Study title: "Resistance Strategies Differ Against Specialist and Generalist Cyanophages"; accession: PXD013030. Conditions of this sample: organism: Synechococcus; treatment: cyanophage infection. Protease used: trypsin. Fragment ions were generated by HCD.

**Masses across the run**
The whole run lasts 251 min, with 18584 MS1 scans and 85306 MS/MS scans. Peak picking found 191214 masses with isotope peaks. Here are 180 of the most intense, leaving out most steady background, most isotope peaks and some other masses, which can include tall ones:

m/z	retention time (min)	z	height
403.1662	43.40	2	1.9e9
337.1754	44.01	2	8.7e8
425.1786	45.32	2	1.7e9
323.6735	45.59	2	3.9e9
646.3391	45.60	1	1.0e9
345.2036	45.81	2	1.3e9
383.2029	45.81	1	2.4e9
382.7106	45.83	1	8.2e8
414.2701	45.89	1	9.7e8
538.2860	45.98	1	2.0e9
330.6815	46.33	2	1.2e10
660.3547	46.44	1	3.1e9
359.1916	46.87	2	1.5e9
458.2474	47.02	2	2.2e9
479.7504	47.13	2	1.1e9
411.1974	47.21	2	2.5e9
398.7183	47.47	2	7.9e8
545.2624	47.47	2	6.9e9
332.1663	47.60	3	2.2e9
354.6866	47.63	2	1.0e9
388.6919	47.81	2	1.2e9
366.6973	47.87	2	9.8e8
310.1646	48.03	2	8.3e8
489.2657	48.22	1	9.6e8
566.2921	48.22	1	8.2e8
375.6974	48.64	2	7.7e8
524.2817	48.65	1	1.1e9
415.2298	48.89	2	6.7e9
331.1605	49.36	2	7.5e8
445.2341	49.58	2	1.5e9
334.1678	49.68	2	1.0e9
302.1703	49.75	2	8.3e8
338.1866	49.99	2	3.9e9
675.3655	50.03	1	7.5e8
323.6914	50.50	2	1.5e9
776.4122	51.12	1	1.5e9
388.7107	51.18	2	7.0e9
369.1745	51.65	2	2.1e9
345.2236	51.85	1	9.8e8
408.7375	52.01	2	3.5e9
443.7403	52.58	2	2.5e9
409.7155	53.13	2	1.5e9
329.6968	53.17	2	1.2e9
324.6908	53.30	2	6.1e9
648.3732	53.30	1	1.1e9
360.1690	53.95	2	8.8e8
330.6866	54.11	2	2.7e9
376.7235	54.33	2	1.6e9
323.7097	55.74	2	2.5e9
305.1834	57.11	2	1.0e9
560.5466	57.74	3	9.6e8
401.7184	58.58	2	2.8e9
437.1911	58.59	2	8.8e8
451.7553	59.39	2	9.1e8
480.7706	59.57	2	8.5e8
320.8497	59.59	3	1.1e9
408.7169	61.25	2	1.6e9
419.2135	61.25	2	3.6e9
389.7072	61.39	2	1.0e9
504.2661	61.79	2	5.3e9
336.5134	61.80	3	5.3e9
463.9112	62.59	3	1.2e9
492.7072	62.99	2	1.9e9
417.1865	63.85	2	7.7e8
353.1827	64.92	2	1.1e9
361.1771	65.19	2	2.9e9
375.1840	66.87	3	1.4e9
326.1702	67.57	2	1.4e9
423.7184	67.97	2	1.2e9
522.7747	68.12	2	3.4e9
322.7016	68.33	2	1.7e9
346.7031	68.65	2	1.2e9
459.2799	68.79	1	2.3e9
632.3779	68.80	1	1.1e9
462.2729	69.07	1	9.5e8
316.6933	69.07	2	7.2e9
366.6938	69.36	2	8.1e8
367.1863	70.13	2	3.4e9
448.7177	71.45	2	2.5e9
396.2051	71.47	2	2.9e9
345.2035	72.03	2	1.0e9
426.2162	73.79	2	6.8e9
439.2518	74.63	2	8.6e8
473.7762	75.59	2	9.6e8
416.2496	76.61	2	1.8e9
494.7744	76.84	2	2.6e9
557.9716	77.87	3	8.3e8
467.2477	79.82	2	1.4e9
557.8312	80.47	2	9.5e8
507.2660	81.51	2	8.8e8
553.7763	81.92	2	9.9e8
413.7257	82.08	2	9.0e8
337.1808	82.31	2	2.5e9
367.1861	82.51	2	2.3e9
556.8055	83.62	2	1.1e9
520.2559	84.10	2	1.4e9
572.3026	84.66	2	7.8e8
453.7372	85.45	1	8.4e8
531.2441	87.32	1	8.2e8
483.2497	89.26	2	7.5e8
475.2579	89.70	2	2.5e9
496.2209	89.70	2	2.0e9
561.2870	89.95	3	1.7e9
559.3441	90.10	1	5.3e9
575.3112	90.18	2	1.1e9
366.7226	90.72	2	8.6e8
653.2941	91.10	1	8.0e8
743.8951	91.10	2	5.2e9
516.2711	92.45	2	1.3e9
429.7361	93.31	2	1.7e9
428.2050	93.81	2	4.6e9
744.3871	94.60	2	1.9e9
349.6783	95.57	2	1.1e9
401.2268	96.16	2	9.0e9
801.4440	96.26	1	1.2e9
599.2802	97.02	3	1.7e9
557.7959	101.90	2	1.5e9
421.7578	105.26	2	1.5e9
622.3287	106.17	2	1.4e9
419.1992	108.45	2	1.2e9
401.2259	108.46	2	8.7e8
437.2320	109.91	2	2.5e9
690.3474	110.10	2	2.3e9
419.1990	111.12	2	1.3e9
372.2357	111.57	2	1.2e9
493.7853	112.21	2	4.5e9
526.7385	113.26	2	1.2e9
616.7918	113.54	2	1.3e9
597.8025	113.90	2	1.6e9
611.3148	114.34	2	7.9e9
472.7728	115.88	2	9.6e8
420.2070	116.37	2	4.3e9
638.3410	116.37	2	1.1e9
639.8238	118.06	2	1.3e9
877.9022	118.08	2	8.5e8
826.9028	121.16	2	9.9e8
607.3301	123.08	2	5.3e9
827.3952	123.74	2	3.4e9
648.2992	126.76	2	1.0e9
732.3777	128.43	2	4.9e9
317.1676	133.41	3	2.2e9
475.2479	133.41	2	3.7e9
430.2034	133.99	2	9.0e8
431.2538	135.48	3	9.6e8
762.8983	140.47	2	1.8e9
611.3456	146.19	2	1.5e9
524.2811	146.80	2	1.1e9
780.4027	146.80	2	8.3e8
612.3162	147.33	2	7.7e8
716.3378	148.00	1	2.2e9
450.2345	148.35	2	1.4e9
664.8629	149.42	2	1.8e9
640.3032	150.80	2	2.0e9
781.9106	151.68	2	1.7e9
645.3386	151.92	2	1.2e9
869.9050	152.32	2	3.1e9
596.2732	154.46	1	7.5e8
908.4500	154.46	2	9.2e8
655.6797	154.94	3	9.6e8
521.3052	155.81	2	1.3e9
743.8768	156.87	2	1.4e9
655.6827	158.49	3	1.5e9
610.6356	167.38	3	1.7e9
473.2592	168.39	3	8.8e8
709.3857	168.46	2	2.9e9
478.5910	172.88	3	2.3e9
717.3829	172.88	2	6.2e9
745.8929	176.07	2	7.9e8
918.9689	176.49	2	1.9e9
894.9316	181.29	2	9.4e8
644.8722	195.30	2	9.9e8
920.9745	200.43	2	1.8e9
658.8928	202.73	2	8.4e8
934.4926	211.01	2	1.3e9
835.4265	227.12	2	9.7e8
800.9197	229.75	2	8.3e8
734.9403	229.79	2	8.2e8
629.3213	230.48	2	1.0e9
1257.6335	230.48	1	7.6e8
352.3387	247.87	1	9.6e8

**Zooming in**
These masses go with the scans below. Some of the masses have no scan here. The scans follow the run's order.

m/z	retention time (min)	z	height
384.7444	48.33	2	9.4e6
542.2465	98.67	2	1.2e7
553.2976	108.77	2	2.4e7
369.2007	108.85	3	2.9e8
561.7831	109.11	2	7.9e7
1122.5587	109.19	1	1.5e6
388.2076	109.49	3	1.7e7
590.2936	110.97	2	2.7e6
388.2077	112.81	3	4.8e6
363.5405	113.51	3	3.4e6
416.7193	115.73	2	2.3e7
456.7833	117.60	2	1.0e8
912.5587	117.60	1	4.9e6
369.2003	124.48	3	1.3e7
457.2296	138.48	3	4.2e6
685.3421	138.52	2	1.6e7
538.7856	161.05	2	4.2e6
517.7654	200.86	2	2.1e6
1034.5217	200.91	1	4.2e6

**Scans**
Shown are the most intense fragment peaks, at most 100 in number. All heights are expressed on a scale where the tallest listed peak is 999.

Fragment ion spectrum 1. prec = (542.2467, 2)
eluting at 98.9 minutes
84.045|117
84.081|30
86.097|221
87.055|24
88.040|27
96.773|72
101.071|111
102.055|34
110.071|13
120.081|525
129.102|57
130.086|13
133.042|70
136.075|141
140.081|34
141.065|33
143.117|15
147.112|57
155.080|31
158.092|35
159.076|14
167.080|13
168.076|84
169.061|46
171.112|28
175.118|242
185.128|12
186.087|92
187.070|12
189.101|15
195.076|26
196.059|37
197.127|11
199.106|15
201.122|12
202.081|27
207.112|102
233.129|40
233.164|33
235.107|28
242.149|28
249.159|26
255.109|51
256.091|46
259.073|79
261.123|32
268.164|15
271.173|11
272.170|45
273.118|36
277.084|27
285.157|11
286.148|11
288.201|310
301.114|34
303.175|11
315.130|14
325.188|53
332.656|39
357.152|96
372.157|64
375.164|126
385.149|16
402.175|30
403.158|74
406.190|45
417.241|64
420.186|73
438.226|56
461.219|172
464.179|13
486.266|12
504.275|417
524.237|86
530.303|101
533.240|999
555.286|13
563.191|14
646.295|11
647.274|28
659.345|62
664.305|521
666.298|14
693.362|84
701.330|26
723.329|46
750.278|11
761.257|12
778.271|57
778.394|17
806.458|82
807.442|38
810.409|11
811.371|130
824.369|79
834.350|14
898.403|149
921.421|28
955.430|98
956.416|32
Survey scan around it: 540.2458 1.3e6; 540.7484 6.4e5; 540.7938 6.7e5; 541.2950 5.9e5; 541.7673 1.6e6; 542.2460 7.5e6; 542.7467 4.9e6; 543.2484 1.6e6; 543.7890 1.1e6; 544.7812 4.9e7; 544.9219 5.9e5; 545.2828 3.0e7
Match: QGSFC[Carbamidomethyl]TDIR [99%]
Fragment annotation: {"y1": 175.118, "y2": 288.201, "y4": 504.275, "y5": 664.305, "y5 2+": 332.656, "y6": 811.371, "y6 2+": 406.190, "y7": 898.403, "y8": 955.430, "b2": 186.087, "b3": 273.118, "b4": 420.186, "y2-NH3": 271.173, "y4-H2O": 486.266, "y5-H2O": 646.295, "y5-NH3": 647.274, "b2-H2O": 168.076, "b2-NH3": 169.061, "b3-H2O": 255.109, "b3-NH3": 256.091, "b4-H2O": 402.175, "b4-NH3": 403.158, "b5-NH3": 563.191, "a1": 101.071, "a2": 158.092, "parent-H2O 2+": 533.240, "internal-SF-CO": 207.112, "internal-SF": 235.107, "immonium Q-NH3": 84.045, "immonium L/I": 86.097, "immonium D": 88.040, "immonium F": 120.081, "immonium C(cam)": 133.042}

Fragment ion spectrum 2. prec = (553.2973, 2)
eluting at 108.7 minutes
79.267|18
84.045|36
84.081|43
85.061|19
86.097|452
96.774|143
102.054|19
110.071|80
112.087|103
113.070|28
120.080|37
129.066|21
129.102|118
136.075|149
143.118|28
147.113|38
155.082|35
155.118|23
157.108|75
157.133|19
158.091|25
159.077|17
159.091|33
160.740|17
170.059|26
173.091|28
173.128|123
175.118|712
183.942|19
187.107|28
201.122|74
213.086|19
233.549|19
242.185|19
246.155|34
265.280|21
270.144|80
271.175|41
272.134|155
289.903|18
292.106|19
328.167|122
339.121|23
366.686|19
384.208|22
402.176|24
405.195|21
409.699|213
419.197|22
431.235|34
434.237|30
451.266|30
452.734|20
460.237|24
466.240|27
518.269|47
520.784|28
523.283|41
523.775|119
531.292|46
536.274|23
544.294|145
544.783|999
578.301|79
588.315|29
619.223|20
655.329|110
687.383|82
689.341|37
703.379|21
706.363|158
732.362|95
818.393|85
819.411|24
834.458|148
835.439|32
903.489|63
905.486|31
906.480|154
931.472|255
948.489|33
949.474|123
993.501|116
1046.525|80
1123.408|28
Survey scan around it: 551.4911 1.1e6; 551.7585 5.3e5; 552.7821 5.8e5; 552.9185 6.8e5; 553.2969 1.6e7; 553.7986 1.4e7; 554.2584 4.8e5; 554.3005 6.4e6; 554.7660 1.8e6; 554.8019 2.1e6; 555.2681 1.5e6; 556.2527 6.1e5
Match: RDFVHYLR [99%]
Fragment annotation: {"y1": 175.118, "y3": 451.266, "y4": 588.315, "y5": 687.383, "y6": 834.458, "y7": 949.474, "b2": 272.134, "b3": 419.197, "b4": 518.269, "b5": 655.329, "b5 2+": 328.167, "b6": 818.393, "b6 2+": 409.699, "b7": 931.472, "b7 2+": 466.240, "y1-H2O": 157.108, "y1-NH3": 158.091, "y2-NH3": 271.175, "y3-NH3": 434.237, "b3-NH3": 402.176, "parent-H2O 2+": 544.294, "parent-NH3 2+": 544.783, "immonium L/I": 86.097, "immonium H": 110.071, "immonium R-NH3": 112.087, "immonium F": 120.080, "immonium Y": 136.075}

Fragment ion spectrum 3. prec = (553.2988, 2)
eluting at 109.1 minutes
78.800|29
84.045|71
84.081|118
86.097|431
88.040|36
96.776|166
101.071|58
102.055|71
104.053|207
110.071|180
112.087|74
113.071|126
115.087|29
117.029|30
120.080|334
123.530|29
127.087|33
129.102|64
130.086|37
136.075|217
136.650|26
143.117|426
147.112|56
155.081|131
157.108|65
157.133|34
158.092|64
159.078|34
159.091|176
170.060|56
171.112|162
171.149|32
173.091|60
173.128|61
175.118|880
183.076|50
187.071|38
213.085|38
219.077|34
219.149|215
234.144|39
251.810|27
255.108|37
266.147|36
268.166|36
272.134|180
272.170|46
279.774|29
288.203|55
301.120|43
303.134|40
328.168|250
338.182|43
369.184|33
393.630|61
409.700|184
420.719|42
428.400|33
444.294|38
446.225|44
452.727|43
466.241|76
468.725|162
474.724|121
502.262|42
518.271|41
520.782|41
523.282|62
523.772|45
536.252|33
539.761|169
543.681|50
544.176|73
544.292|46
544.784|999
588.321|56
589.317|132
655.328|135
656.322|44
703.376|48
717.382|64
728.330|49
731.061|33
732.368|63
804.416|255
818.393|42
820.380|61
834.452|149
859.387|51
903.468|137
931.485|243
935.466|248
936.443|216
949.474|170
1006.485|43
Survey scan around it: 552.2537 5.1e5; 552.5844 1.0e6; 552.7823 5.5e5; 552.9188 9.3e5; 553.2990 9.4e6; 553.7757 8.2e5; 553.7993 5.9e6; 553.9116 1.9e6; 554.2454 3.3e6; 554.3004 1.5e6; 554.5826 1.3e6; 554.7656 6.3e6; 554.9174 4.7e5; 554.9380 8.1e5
Same precursor as scan 2 and at about the same time. The peaks in common include scan 2's b6, b6 2+, b7, b7 2+, y1, y4, y6 and y7.
Match: RDFVHYLR [99%]
Fragment annotation: {"y1": 175.118, "y2": 288.203, "y4": 588.321, "y6": 834.452, "y7": 949.474, "b2": 272.134, "b4": 518.271, "b5": 655.328, "b5 2+": 328.168, "b6": 818.393, "b6 2+": 409.700, "b7": 931.485, "b7 2+": 466.241, "y1-H2O": 157.108, "y1-NH3": 158.092, "b2-NH3": 255.108, "parent-H2O 2+": 544.292, "parent-NH3 2+": 544.784, "immonium L/I": 86.097, "immonium D": 88.040, "immonium H": 110.071, "immonium R-NH3": 112.087, "immonium F": 120.080, "immonium Y": 136.075}

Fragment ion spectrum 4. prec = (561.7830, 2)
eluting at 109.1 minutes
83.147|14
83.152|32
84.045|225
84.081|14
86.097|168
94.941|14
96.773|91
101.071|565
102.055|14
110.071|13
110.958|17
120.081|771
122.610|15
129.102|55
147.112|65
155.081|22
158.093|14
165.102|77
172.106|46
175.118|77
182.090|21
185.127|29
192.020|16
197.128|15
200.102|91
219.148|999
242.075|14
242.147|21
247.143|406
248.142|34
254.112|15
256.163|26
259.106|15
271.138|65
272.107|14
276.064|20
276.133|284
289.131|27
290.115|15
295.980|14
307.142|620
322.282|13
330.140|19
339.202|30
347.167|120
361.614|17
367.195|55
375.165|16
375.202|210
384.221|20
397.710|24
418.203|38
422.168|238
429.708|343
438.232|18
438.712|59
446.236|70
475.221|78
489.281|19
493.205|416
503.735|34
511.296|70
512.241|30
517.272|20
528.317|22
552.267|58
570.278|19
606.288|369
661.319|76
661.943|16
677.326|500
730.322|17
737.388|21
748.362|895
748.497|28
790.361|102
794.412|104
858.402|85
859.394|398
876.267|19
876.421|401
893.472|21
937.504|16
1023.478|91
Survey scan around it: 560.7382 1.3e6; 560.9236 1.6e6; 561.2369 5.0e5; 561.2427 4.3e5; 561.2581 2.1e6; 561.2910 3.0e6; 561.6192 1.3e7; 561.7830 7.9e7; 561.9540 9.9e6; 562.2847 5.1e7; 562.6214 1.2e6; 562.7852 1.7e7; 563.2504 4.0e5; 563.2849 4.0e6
Match: VFQAALADC[Carbamidomethyl]K [99%]
Fragment annotation: {"y1": 147.112, "y2": 307.142, "y3": 422.168, "y4": 493.205, "y5": 606.288, "y6": 677.326, "y7": 748.362, "y8": 876.421, "y8 2+": 438.712, "y9": 1023.478, "y9 2+": 512.241, "b2": 247.143, "b3": 375.202, "b4": 446.236, "b5": 517.272, "y1-H2O": 129.102, "y2-H2O": 289.131, "y2-NH3": 290.115, "y8-H2O": 858.402, "y8-NH3": 859.394, "y8-H2O 2+": 429.708, "y9-NH3 2+": 503.735, "a2": 219.148, "a5": 489.281, "internal-QA-CO": 172.106, "internal-AL": 185.127, "internal-QA": 200.102, "internal-AAL": 256.163, "internal-QAA": 271.138, "internal-DC[Carbamidomethyl]": 276.064, "internal-FQ": 276.133, "internal-FQA": 347.167, "internal-QAAL": 384.221, "immonium Q-NH3": 84.045, "immonium K-NH3": 84.081, "immonium L/I": 86.097, "immonium Q": 101.071, "immonium F": 120.081}

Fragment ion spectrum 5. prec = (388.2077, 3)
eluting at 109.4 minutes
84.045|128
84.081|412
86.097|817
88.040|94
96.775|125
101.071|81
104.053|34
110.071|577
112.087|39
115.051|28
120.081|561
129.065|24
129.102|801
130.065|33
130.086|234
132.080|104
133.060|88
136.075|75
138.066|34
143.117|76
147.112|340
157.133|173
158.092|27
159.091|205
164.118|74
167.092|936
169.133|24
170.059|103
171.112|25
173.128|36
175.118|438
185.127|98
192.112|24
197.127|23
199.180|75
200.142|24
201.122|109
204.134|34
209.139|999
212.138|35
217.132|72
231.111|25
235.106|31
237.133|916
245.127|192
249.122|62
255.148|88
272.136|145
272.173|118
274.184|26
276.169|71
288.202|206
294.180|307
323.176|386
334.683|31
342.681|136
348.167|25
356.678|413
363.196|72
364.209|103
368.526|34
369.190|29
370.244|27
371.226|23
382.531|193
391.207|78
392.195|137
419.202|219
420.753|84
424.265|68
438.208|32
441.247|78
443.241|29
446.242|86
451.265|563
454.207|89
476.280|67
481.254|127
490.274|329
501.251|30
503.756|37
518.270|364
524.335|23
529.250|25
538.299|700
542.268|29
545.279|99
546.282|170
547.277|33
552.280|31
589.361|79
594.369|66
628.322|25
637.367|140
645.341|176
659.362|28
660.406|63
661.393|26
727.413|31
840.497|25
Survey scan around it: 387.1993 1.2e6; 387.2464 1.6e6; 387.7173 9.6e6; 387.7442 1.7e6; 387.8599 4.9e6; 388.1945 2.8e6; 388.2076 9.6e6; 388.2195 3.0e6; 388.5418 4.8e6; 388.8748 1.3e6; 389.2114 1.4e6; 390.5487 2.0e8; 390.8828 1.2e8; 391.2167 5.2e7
Compared with scan 3, this peptide measures about 57.02 Da heavier. Shared peaks include that scan's b2, b4, y1 and y2. Shifted by that mass, divided by the ion's charge: scan 3's b5 2+ to 356.678, b6 2+ to 438.208, y4 to 645.341.
Match: RDFVH[Carbamidomethyl]YLR [90%]
Fragment annotation: {"y1": 175.118, "y2": 288.202, "y3": 451.265, "y4": 645.341, "y4 2+": 323.176, "y6 2+": 446.242, "y7 2+": 503.756, "b2": 272.136, "b3": 419.202, "b4": 518.270, "b5 2+": 356.678, "b6 2+": 438.208, "y1-NH3": 158.092, "y4-NH3": 628.322, "b5-NH3 2+": 348.167, "a3": 391.207, "a4": 490.274, "parent-NH3 3+": 382.531, "immonium L/I": 86.097, "immonium D": 88.040, "immonium H": 110.071, "immonium R-NH3": 112.087, "immonium F": 120.081, "immonium Y": 136.075}

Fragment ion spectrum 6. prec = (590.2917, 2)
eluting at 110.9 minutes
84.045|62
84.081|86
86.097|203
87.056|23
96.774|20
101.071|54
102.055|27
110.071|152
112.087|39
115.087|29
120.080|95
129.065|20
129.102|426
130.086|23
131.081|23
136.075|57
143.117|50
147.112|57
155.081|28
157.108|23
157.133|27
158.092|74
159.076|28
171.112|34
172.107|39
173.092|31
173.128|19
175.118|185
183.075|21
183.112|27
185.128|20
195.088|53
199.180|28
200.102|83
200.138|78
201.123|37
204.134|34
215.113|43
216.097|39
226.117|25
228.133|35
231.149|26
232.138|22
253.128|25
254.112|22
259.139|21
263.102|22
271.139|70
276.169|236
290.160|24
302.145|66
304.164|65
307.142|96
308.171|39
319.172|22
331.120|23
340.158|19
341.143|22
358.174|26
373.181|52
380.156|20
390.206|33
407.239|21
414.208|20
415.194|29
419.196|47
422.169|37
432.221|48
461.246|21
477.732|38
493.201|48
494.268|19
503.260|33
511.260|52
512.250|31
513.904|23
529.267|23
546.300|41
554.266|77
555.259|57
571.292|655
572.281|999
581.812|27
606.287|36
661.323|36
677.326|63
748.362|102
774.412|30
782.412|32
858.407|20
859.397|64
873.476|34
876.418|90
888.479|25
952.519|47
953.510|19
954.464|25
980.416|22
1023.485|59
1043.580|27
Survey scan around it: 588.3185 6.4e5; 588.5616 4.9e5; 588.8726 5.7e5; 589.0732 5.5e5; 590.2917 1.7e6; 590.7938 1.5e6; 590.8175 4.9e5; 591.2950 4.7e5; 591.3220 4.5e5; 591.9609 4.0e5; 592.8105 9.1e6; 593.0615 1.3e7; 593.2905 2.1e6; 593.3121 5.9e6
Against scan 4, this peptide measures about 57.02 Da heavier. The peaks in common include that scan's y3, y4, y5, y6, y7, y8, y9 and y9 2+. Moved by the same mass: that scan's b2 to 304.164, b3 to 432.221, b4 to 503.260.
Match: [Carbamidomethyl]-VFQAALADC[Carbamidomethyl]K [85%]
Fragment annotation: {"y1": 147.112, "y2": 307.142, "y3": 422.169, "y4": 493.201, "y5": 606.287, "y6": 677.326, "y7": 748.362, "y8": 876.418, "y9": 1023.485, "y9 2+": 512.250, "b2": 304.164, "b3": 432.221, "b4": 503.260, "y1-NH3": 130.086, "y8-H2O": 858.407, "y8-NH3": 859.397, "b3-H2O": 414.208, "b3-NH3": 415.194, "a1": 129.102, "a2": 276.169, "internal-QAA": 271.139, "immonium Q-NH3": 84.045, "immonium K-NH3": 84.081, "immonium L/I": 86.097, "immonium Q": 101.071, "immonium F": 120.080}

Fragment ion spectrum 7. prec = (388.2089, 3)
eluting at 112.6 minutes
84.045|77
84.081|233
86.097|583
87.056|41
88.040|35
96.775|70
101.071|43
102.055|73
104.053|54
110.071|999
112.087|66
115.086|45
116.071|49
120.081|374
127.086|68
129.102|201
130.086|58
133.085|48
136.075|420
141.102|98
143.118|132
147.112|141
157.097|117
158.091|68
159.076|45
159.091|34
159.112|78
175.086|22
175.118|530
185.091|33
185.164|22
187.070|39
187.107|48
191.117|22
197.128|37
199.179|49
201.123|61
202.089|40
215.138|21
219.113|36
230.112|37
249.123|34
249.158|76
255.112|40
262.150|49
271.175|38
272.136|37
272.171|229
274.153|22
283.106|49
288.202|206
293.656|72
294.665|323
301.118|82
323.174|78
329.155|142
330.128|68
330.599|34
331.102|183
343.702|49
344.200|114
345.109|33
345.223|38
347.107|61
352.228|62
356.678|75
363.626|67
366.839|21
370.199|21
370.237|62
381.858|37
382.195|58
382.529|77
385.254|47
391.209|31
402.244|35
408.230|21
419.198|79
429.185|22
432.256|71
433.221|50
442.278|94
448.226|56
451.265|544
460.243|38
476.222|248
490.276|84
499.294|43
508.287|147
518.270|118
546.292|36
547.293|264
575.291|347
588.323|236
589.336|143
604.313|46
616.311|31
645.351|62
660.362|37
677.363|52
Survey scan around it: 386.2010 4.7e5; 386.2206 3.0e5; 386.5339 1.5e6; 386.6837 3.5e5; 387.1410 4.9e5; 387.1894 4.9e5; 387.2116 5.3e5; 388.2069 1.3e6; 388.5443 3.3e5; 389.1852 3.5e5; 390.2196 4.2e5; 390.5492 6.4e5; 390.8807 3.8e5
Match: RD[Carbamidomethyl]FVHYLR [40%] / [Carbamidomethyl]-RDFVHYLR [25%]
Localization is not certain.
Fragment annotation (best match): {"y1": 175.118, "y2": 288.202, "y3": 451.265, "y4": 588.323, "y4 2+": 294.665, "y5 2+": 344.200, "b2": 329.155, "b3": 476.222, "b4": 575.291, "b5 2+": 356.678, "y1-NH3": 158.091, "y2-NH3": 271.175, "a3": 448.226, "a4": 547.293, "parent-NH3 3+": 382.529, "immonium L/I": 86.097, "immonium H": 110.071, "immonium R-NH3": 112.087, "immonium F": 120.081, "immonium Y": 136.075}

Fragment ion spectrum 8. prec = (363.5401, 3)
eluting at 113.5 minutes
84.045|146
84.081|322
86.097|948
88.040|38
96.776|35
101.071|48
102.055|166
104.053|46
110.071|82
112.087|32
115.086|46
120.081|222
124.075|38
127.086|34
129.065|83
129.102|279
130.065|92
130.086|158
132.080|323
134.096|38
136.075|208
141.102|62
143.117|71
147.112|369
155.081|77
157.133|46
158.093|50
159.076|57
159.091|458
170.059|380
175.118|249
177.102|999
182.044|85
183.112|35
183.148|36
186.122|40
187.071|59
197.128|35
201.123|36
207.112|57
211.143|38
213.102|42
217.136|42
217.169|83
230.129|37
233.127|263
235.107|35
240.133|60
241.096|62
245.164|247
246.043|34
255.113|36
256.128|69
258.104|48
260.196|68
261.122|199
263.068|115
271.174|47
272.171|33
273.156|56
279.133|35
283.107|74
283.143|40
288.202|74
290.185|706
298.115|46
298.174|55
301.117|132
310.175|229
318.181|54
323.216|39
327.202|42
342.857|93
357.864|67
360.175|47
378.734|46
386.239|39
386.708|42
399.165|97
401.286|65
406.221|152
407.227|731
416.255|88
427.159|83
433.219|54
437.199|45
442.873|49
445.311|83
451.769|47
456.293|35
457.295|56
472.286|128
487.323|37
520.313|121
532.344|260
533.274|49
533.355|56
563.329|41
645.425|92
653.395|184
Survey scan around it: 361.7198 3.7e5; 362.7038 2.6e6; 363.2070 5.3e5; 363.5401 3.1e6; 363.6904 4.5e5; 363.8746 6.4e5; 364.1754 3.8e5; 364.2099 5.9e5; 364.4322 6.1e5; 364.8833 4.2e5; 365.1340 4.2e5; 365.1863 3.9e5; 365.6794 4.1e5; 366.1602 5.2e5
Match: WAGELSK[Carbamidomethyl]LK [75%]
Fragment annotation: {"y1": 147.112, "y2": 260.196, "y3": 445.311, "y4": 532.344, "y5": 645.425, "y5 2+": 323.216, "y8 2+": 451.769, "y1-H2O": 129.102, "y1-NH3": 130.086, "y6-H2O 2+": 378.734, "a2": 230.129, "parent-NH3 3+": 357.864, "internal-LSK[Carbamidomethyl]": 386.239, "immonium E-H2O": 84.045, "immonium K-NH3": 84.081, "immonium L/I": 86.097, "immonium E": 102.055, "immonium W": 159.091}

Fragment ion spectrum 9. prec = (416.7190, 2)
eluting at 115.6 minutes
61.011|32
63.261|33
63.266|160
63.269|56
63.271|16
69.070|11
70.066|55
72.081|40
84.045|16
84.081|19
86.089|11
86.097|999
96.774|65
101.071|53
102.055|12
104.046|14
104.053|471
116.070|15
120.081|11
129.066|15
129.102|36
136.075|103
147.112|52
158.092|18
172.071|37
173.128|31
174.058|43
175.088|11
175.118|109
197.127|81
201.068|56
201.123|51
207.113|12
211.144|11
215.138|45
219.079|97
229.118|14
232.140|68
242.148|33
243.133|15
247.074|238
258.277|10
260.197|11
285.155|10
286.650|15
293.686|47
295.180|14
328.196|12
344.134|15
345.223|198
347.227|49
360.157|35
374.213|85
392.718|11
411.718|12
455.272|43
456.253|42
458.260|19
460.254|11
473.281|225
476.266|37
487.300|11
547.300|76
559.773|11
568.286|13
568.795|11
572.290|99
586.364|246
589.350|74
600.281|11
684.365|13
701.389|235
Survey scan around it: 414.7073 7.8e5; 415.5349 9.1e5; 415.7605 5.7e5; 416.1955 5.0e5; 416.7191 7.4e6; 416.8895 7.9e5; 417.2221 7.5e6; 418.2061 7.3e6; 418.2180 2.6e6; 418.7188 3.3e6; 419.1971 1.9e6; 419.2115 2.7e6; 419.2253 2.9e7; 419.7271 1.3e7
Match: MDIQLGR [98%]
Fragment annotation: {"y1": 175.118, "y2": 232.140, "y3": 345.223, "y4": 473.281, "y5": 586.364, "y5 2+": 293.686, "y6": 701.389, "b2": 247.074, "b3": 360.157, "y1-NH3": 158.092, "y3-NH3": 328.196, "y4-H2O": 455.272, "y4-NH3": 456.253, "y6-NH3": 684.365, "a2": 219.079, "internal-DI-CO": 201.123, "internal-DI": 229.118, "internal-IQ": 242.148, "immonium Q-NH3": 84.045, "immonium L/I": 86.097, "immonium Q": 101.071, "immonium M": 104.053}

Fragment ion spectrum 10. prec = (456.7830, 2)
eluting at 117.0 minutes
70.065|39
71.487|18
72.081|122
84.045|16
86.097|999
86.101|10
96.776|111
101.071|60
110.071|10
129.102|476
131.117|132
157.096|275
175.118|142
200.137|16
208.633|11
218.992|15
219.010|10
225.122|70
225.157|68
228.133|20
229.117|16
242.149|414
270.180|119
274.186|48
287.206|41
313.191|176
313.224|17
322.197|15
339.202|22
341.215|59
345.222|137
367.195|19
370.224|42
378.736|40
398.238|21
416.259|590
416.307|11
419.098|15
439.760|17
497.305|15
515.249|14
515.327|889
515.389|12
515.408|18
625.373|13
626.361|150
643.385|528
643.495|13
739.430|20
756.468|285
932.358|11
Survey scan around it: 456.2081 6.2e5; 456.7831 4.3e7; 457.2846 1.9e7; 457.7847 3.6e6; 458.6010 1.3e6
Match: GVLQVAAVR [99%]
Fragment annotation: {"y1": 175.118, "y2": 274.186, "y3": 345.222, "y4": 416.259, "y4 2+": 208.633, "y5": 515.327, "y6": 643.385, "y6 2+": 322.197, "y7": 756.468, "y7 2+": 378.736, "b2": 157.096, "b3": 270.180, "b4": 398.238, "b5": 497.305, "y6-NH3": 626.361, "y7-NH3 2+": 370.224, "a2": 129.102, "internal-QV-CO": 200.137, "internal-QV": 228.133, "internal-LQ": 242.149, "internal-VLQ": 341.215, "immonium V": 72.081, "immonium Q-NH3": 84.045, "immonium L/I": 86.097, "immonium Q": 101.071}

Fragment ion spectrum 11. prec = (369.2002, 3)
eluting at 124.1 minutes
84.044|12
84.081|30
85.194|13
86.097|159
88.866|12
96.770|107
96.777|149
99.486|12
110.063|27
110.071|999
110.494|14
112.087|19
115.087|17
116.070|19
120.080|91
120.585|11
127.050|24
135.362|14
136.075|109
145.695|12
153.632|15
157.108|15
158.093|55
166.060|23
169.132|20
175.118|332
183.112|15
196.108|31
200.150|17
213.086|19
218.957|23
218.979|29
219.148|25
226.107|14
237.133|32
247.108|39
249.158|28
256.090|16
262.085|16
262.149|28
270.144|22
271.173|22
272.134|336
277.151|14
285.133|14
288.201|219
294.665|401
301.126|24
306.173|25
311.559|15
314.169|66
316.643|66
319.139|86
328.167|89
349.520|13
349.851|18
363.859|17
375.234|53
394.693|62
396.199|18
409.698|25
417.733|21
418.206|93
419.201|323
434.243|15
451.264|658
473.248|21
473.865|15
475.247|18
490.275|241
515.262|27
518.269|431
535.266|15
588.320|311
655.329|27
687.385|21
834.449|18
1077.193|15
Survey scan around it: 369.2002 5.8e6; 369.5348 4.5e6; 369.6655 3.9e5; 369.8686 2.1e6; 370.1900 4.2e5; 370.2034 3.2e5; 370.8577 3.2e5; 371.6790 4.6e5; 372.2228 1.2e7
Same neutral mass as scan 2, at another charge, but 15 min later. Recurring here: that scan's b5, b5 2+, b6 2+, y1, y3, y4, y5 and y6.
Match: RDFVHYLR [99%]
Fragment annotation: {"y1": 175.118, "y2": 288.201, "y3": 451.264, "y4": 588.320, "y4 2+": 294.665, "y5": 687.385, "y6": 834.449, "y6 2+": 417.733, "y7 2+": 475.247, "b2": 272.134, "b3": 419.201, "b4": 518.269, "b5": 655.329, "b5 2+": 328.167, "b6 2+": 409.698, "y1-H2O": 157.108, "y1-NH3": 158.093, "y2-NH3": 271.173, "a4": 490.275, "internal-VH": 237.133, "internal-YL-CO": 249.158, "internal-YL": 277.151, "internal-HY": 301.126, "immonium L/I": 86.097, "immonium H": 110.071, "immonium R-NH3": 112.087, "immonium F": 120.080, "immonium Y": 136.075}

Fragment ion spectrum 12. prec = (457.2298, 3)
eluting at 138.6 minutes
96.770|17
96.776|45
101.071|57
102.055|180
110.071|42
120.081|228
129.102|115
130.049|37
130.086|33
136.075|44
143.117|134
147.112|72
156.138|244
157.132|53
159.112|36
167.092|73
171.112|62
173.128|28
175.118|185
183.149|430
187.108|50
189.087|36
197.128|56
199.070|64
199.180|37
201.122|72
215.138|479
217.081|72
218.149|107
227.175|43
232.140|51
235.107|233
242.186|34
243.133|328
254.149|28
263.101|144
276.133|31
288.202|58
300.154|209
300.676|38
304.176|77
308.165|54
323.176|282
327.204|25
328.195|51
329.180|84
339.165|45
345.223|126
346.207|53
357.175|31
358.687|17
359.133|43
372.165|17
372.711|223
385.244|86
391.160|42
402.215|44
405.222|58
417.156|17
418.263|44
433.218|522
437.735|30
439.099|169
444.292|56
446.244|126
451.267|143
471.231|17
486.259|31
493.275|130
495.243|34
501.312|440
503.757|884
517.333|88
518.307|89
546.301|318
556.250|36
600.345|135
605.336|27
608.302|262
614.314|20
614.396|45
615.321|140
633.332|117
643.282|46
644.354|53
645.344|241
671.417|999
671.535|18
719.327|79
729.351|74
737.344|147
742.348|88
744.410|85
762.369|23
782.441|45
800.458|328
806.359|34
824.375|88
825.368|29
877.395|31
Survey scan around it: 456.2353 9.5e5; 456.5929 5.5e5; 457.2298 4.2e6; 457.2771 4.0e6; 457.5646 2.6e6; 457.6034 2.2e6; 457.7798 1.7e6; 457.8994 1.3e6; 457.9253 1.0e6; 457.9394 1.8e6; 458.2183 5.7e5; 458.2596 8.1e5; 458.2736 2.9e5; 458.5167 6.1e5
Match: RFELSEDFQAK [99%]
Fragment annotation: {"y1": 147.112, "y2": 218.149, "y3": 346.207, "y4": 493.275, "y5": 608.302, "y6": 737.344, "y7": 824.375, "b2": 304.176, "b3": 433.218, "b4": 546.301, "b5": 633.332, "b6": 762.369, "b7": 877.395, "y1-H2O": 129.102, "y1-NH3": 130.086, "y2-NH3": 201.122, "y3-H2O": 328.195, "y3-NH3": 329.180, "y6-H2O": 719.327, "y7-H2O": 806.359, "b5-H2O": 615.321, "b5-H2O 2+": 308.165, "a3": 405.222, "a4": 518.307, "a5": 605.336, "internal-DFQ": 391.160, "immonium Q": 101.071, "immonium E": 102.055, "immonium F": 120.081}
Further peaks fit a co-eluting peptide: YAHVGDVIVATVK, 3+, precursor 457.92. Ions: b2 235.107, b3 372.165, y4 418.263, b4 471.231, y5 517.333, b6 643.282, b7 742.348

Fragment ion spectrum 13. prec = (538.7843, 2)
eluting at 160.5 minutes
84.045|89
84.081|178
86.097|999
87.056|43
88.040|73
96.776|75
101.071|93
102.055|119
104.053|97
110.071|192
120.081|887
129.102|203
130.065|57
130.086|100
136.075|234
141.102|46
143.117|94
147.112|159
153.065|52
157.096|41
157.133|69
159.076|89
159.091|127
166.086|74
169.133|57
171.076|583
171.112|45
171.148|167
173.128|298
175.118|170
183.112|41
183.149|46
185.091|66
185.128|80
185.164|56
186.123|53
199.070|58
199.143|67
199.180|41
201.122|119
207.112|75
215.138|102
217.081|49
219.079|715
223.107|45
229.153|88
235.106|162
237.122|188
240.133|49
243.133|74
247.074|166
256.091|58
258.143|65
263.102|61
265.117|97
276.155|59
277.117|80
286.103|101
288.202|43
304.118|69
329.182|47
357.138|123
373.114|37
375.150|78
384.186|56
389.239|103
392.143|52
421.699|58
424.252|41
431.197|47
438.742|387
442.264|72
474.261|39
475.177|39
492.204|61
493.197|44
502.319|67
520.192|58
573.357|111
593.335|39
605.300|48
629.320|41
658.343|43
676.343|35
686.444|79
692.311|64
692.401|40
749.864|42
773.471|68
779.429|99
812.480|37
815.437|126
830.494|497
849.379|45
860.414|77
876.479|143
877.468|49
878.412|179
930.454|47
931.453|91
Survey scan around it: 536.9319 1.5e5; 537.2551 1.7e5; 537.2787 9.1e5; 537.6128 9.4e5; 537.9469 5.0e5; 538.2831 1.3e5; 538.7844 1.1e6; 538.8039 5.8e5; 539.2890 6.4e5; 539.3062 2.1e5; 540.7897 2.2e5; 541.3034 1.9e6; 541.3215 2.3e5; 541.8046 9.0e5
Match: DMGSLALIEK [99%]
Fragment annotation: {"y1": 147.112, "y2": 276.155, "y3": 389.239, "y4": 502.319, "y5": 573.357, "y6": 686.444, "y7": 773.471, "y8": 830.494, "b2": 247.074, "b9": 930.454, "y1-H2O": 129.102, "y1-NH3": 130.086, "y2-H2O": 258.143, "y8-H2O": 812.480, "b4-H2O": 373.114, "a1": 88.040, "a2": 219.079, "internal-GSLA": 329.182, "immonium E-H2O": 84.045, "immonium K-NH3": 84.081, "immonium L/I": 86.097, "immonium E": 102.055, "immonium M": 104.053}

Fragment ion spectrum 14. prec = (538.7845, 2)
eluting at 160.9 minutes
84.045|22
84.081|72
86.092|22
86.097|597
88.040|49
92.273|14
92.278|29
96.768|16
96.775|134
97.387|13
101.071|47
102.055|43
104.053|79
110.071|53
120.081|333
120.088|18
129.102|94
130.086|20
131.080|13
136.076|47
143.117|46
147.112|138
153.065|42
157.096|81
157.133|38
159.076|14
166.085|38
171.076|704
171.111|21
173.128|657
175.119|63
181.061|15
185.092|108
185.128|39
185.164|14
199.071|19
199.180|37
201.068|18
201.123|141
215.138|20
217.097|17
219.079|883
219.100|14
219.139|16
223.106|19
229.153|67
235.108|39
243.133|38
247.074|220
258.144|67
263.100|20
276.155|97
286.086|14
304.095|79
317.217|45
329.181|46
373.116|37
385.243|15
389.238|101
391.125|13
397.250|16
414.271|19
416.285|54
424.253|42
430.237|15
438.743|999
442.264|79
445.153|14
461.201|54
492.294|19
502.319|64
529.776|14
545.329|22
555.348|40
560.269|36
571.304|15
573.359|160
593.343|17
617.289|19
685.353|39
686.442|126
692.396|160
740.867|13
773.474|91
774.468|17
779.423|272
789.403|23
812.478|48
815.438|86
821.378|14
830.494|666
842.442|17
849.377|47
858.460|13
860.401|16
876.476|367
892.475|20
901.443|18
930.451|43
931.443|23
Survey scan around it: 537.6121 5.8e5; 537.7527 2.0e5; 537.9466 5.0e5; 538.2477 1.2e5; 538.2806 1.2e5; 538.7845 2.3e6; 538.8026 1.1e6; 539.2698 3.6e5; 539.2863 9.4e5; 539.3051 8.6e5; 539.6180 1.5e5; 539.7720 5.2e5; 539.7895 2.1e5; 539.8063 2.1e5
Same precursor as scan 13 and at about the same time. Shared peaks include scan 13's y1, y2, y3, y4, y5, y6, y7 and y8.
Match: DMGSLALIEK [99%]
Fragment annotation: {"y1": 147.112, "y2": 276.155, "y3": 389.238, "y4": 502.319, "y5": 573.359, "y6": 686.442, "y7": 773.474, "y8": 830.494, "b2": 247.074, "b3": 304.095, "b4": 391.125, "b9": 930.451, "y1-H2O": 129.102, "y1-NH3": 130.086, "y2-H2O": 258.144, "y5-H2O": 555.348, "y8-H2O": 812.478, "b3-H2O": 286.086, "b4-H2O": 373.116, "a1": 88.040, "a2": 219.079, "parent-H2O 2+": 529.776, "internal-GSLA": 329.181, "internal-SLAL": 385.243, "immonium E-H2O": 84.045, "immonium K-NH3": 84.081, "immonium L/I": 86.097, "immonium E": 102.055, "immonium M": 104.053}

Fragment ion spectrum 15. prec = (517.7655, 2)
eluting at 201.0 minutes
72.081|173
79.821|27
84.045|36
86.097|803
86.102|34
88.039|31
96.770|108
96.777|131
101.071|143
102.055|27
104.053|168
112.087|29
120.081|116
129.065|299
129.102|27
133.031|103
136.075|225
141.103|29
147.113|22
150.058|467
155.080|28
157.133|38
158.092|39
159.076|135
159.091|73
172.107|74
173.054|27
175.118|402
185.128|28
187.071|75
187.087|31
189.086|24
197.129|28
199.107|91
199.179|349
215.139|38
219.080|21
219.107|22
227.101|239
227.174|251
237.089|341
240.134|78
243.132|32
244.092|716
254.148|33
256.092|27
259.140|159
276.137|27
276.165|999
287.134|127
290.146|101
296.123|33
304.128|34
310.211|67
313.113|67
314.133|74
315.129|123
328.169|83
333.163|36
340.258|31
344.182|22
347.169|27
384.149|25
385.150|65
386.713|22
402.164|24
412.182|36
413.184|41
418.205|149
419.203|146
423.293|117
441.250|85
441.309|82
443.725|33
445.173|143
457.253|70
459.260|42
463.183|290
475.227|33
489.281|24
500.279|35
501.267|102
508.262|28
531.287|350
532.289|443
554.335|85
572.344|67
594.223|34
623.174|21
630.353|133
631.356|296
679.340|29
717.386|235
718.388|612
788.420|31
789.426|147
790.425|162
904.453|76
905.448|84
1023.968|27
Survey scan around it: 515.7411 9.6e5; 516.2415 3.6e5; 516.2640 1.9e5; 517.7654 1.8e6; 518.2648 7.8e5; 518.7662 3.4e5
Match: LILTMPESM [99%]
Fragment annotation: {"y1": 150.058, "y2": 237.089, "y4": 463.183, "y5": 594.223, "b2": 227.174, "b3": 340.258, "b4": 441.309, "b5": 572.344, "y2-H2O": 219.080, "y4-H2O": 445.173, "b4-H2O": 423.293, "b5-H2O": 554.335, "a2": 199.179, "internal-PES-H2O": 296.123, "internal-PES": 314.133, "internal-ILTM": 459.260, "immonium E-H2O": 84.045, "immonium L/I": 86.097, "immonium E": 102.055, "immonium M": 104.053}

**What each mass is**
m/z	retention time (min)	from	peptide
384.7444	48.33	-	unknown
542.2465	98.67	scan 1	QGSFC[Carbamidomethyl]TDIR
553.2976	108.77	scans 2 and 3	RDFVHYLR
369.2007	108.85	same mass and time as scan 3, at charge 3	RDFVHYLR
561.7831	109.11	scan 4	VFQAALADC[Carbamidomethyl]K
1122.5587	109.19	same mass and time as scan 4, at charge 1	VFQAALADC[Carbamidomethyl]K
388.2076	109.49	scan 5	RDFVH[Carbamidomethyl]YLR
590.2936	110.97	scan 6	[Carbamidomethyl]-VFQAALADC[Carbamidomethyl]K
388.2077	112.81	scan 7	RD[Carbamidomethyl]FVHYLR (only a guess)
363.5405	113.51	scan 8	WAGELSK[Carbamidomethyl]LK (uncertain)
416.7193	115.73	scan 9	MDIQLGR
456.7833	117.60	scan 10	GVLQVAAVR
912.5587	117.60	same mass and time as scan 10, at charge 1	GVLQVAAVR
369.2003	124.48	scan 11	RDFVHYLR
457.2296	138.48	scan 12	RFELSEDFQAK
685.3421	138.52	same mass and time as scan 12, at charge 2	RFELSEDFQAK
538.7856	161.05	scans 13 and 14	DMGSLALIEK
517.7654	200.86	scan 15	LILTMPESM
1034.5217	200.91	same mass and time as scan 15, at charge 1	LILTMPESM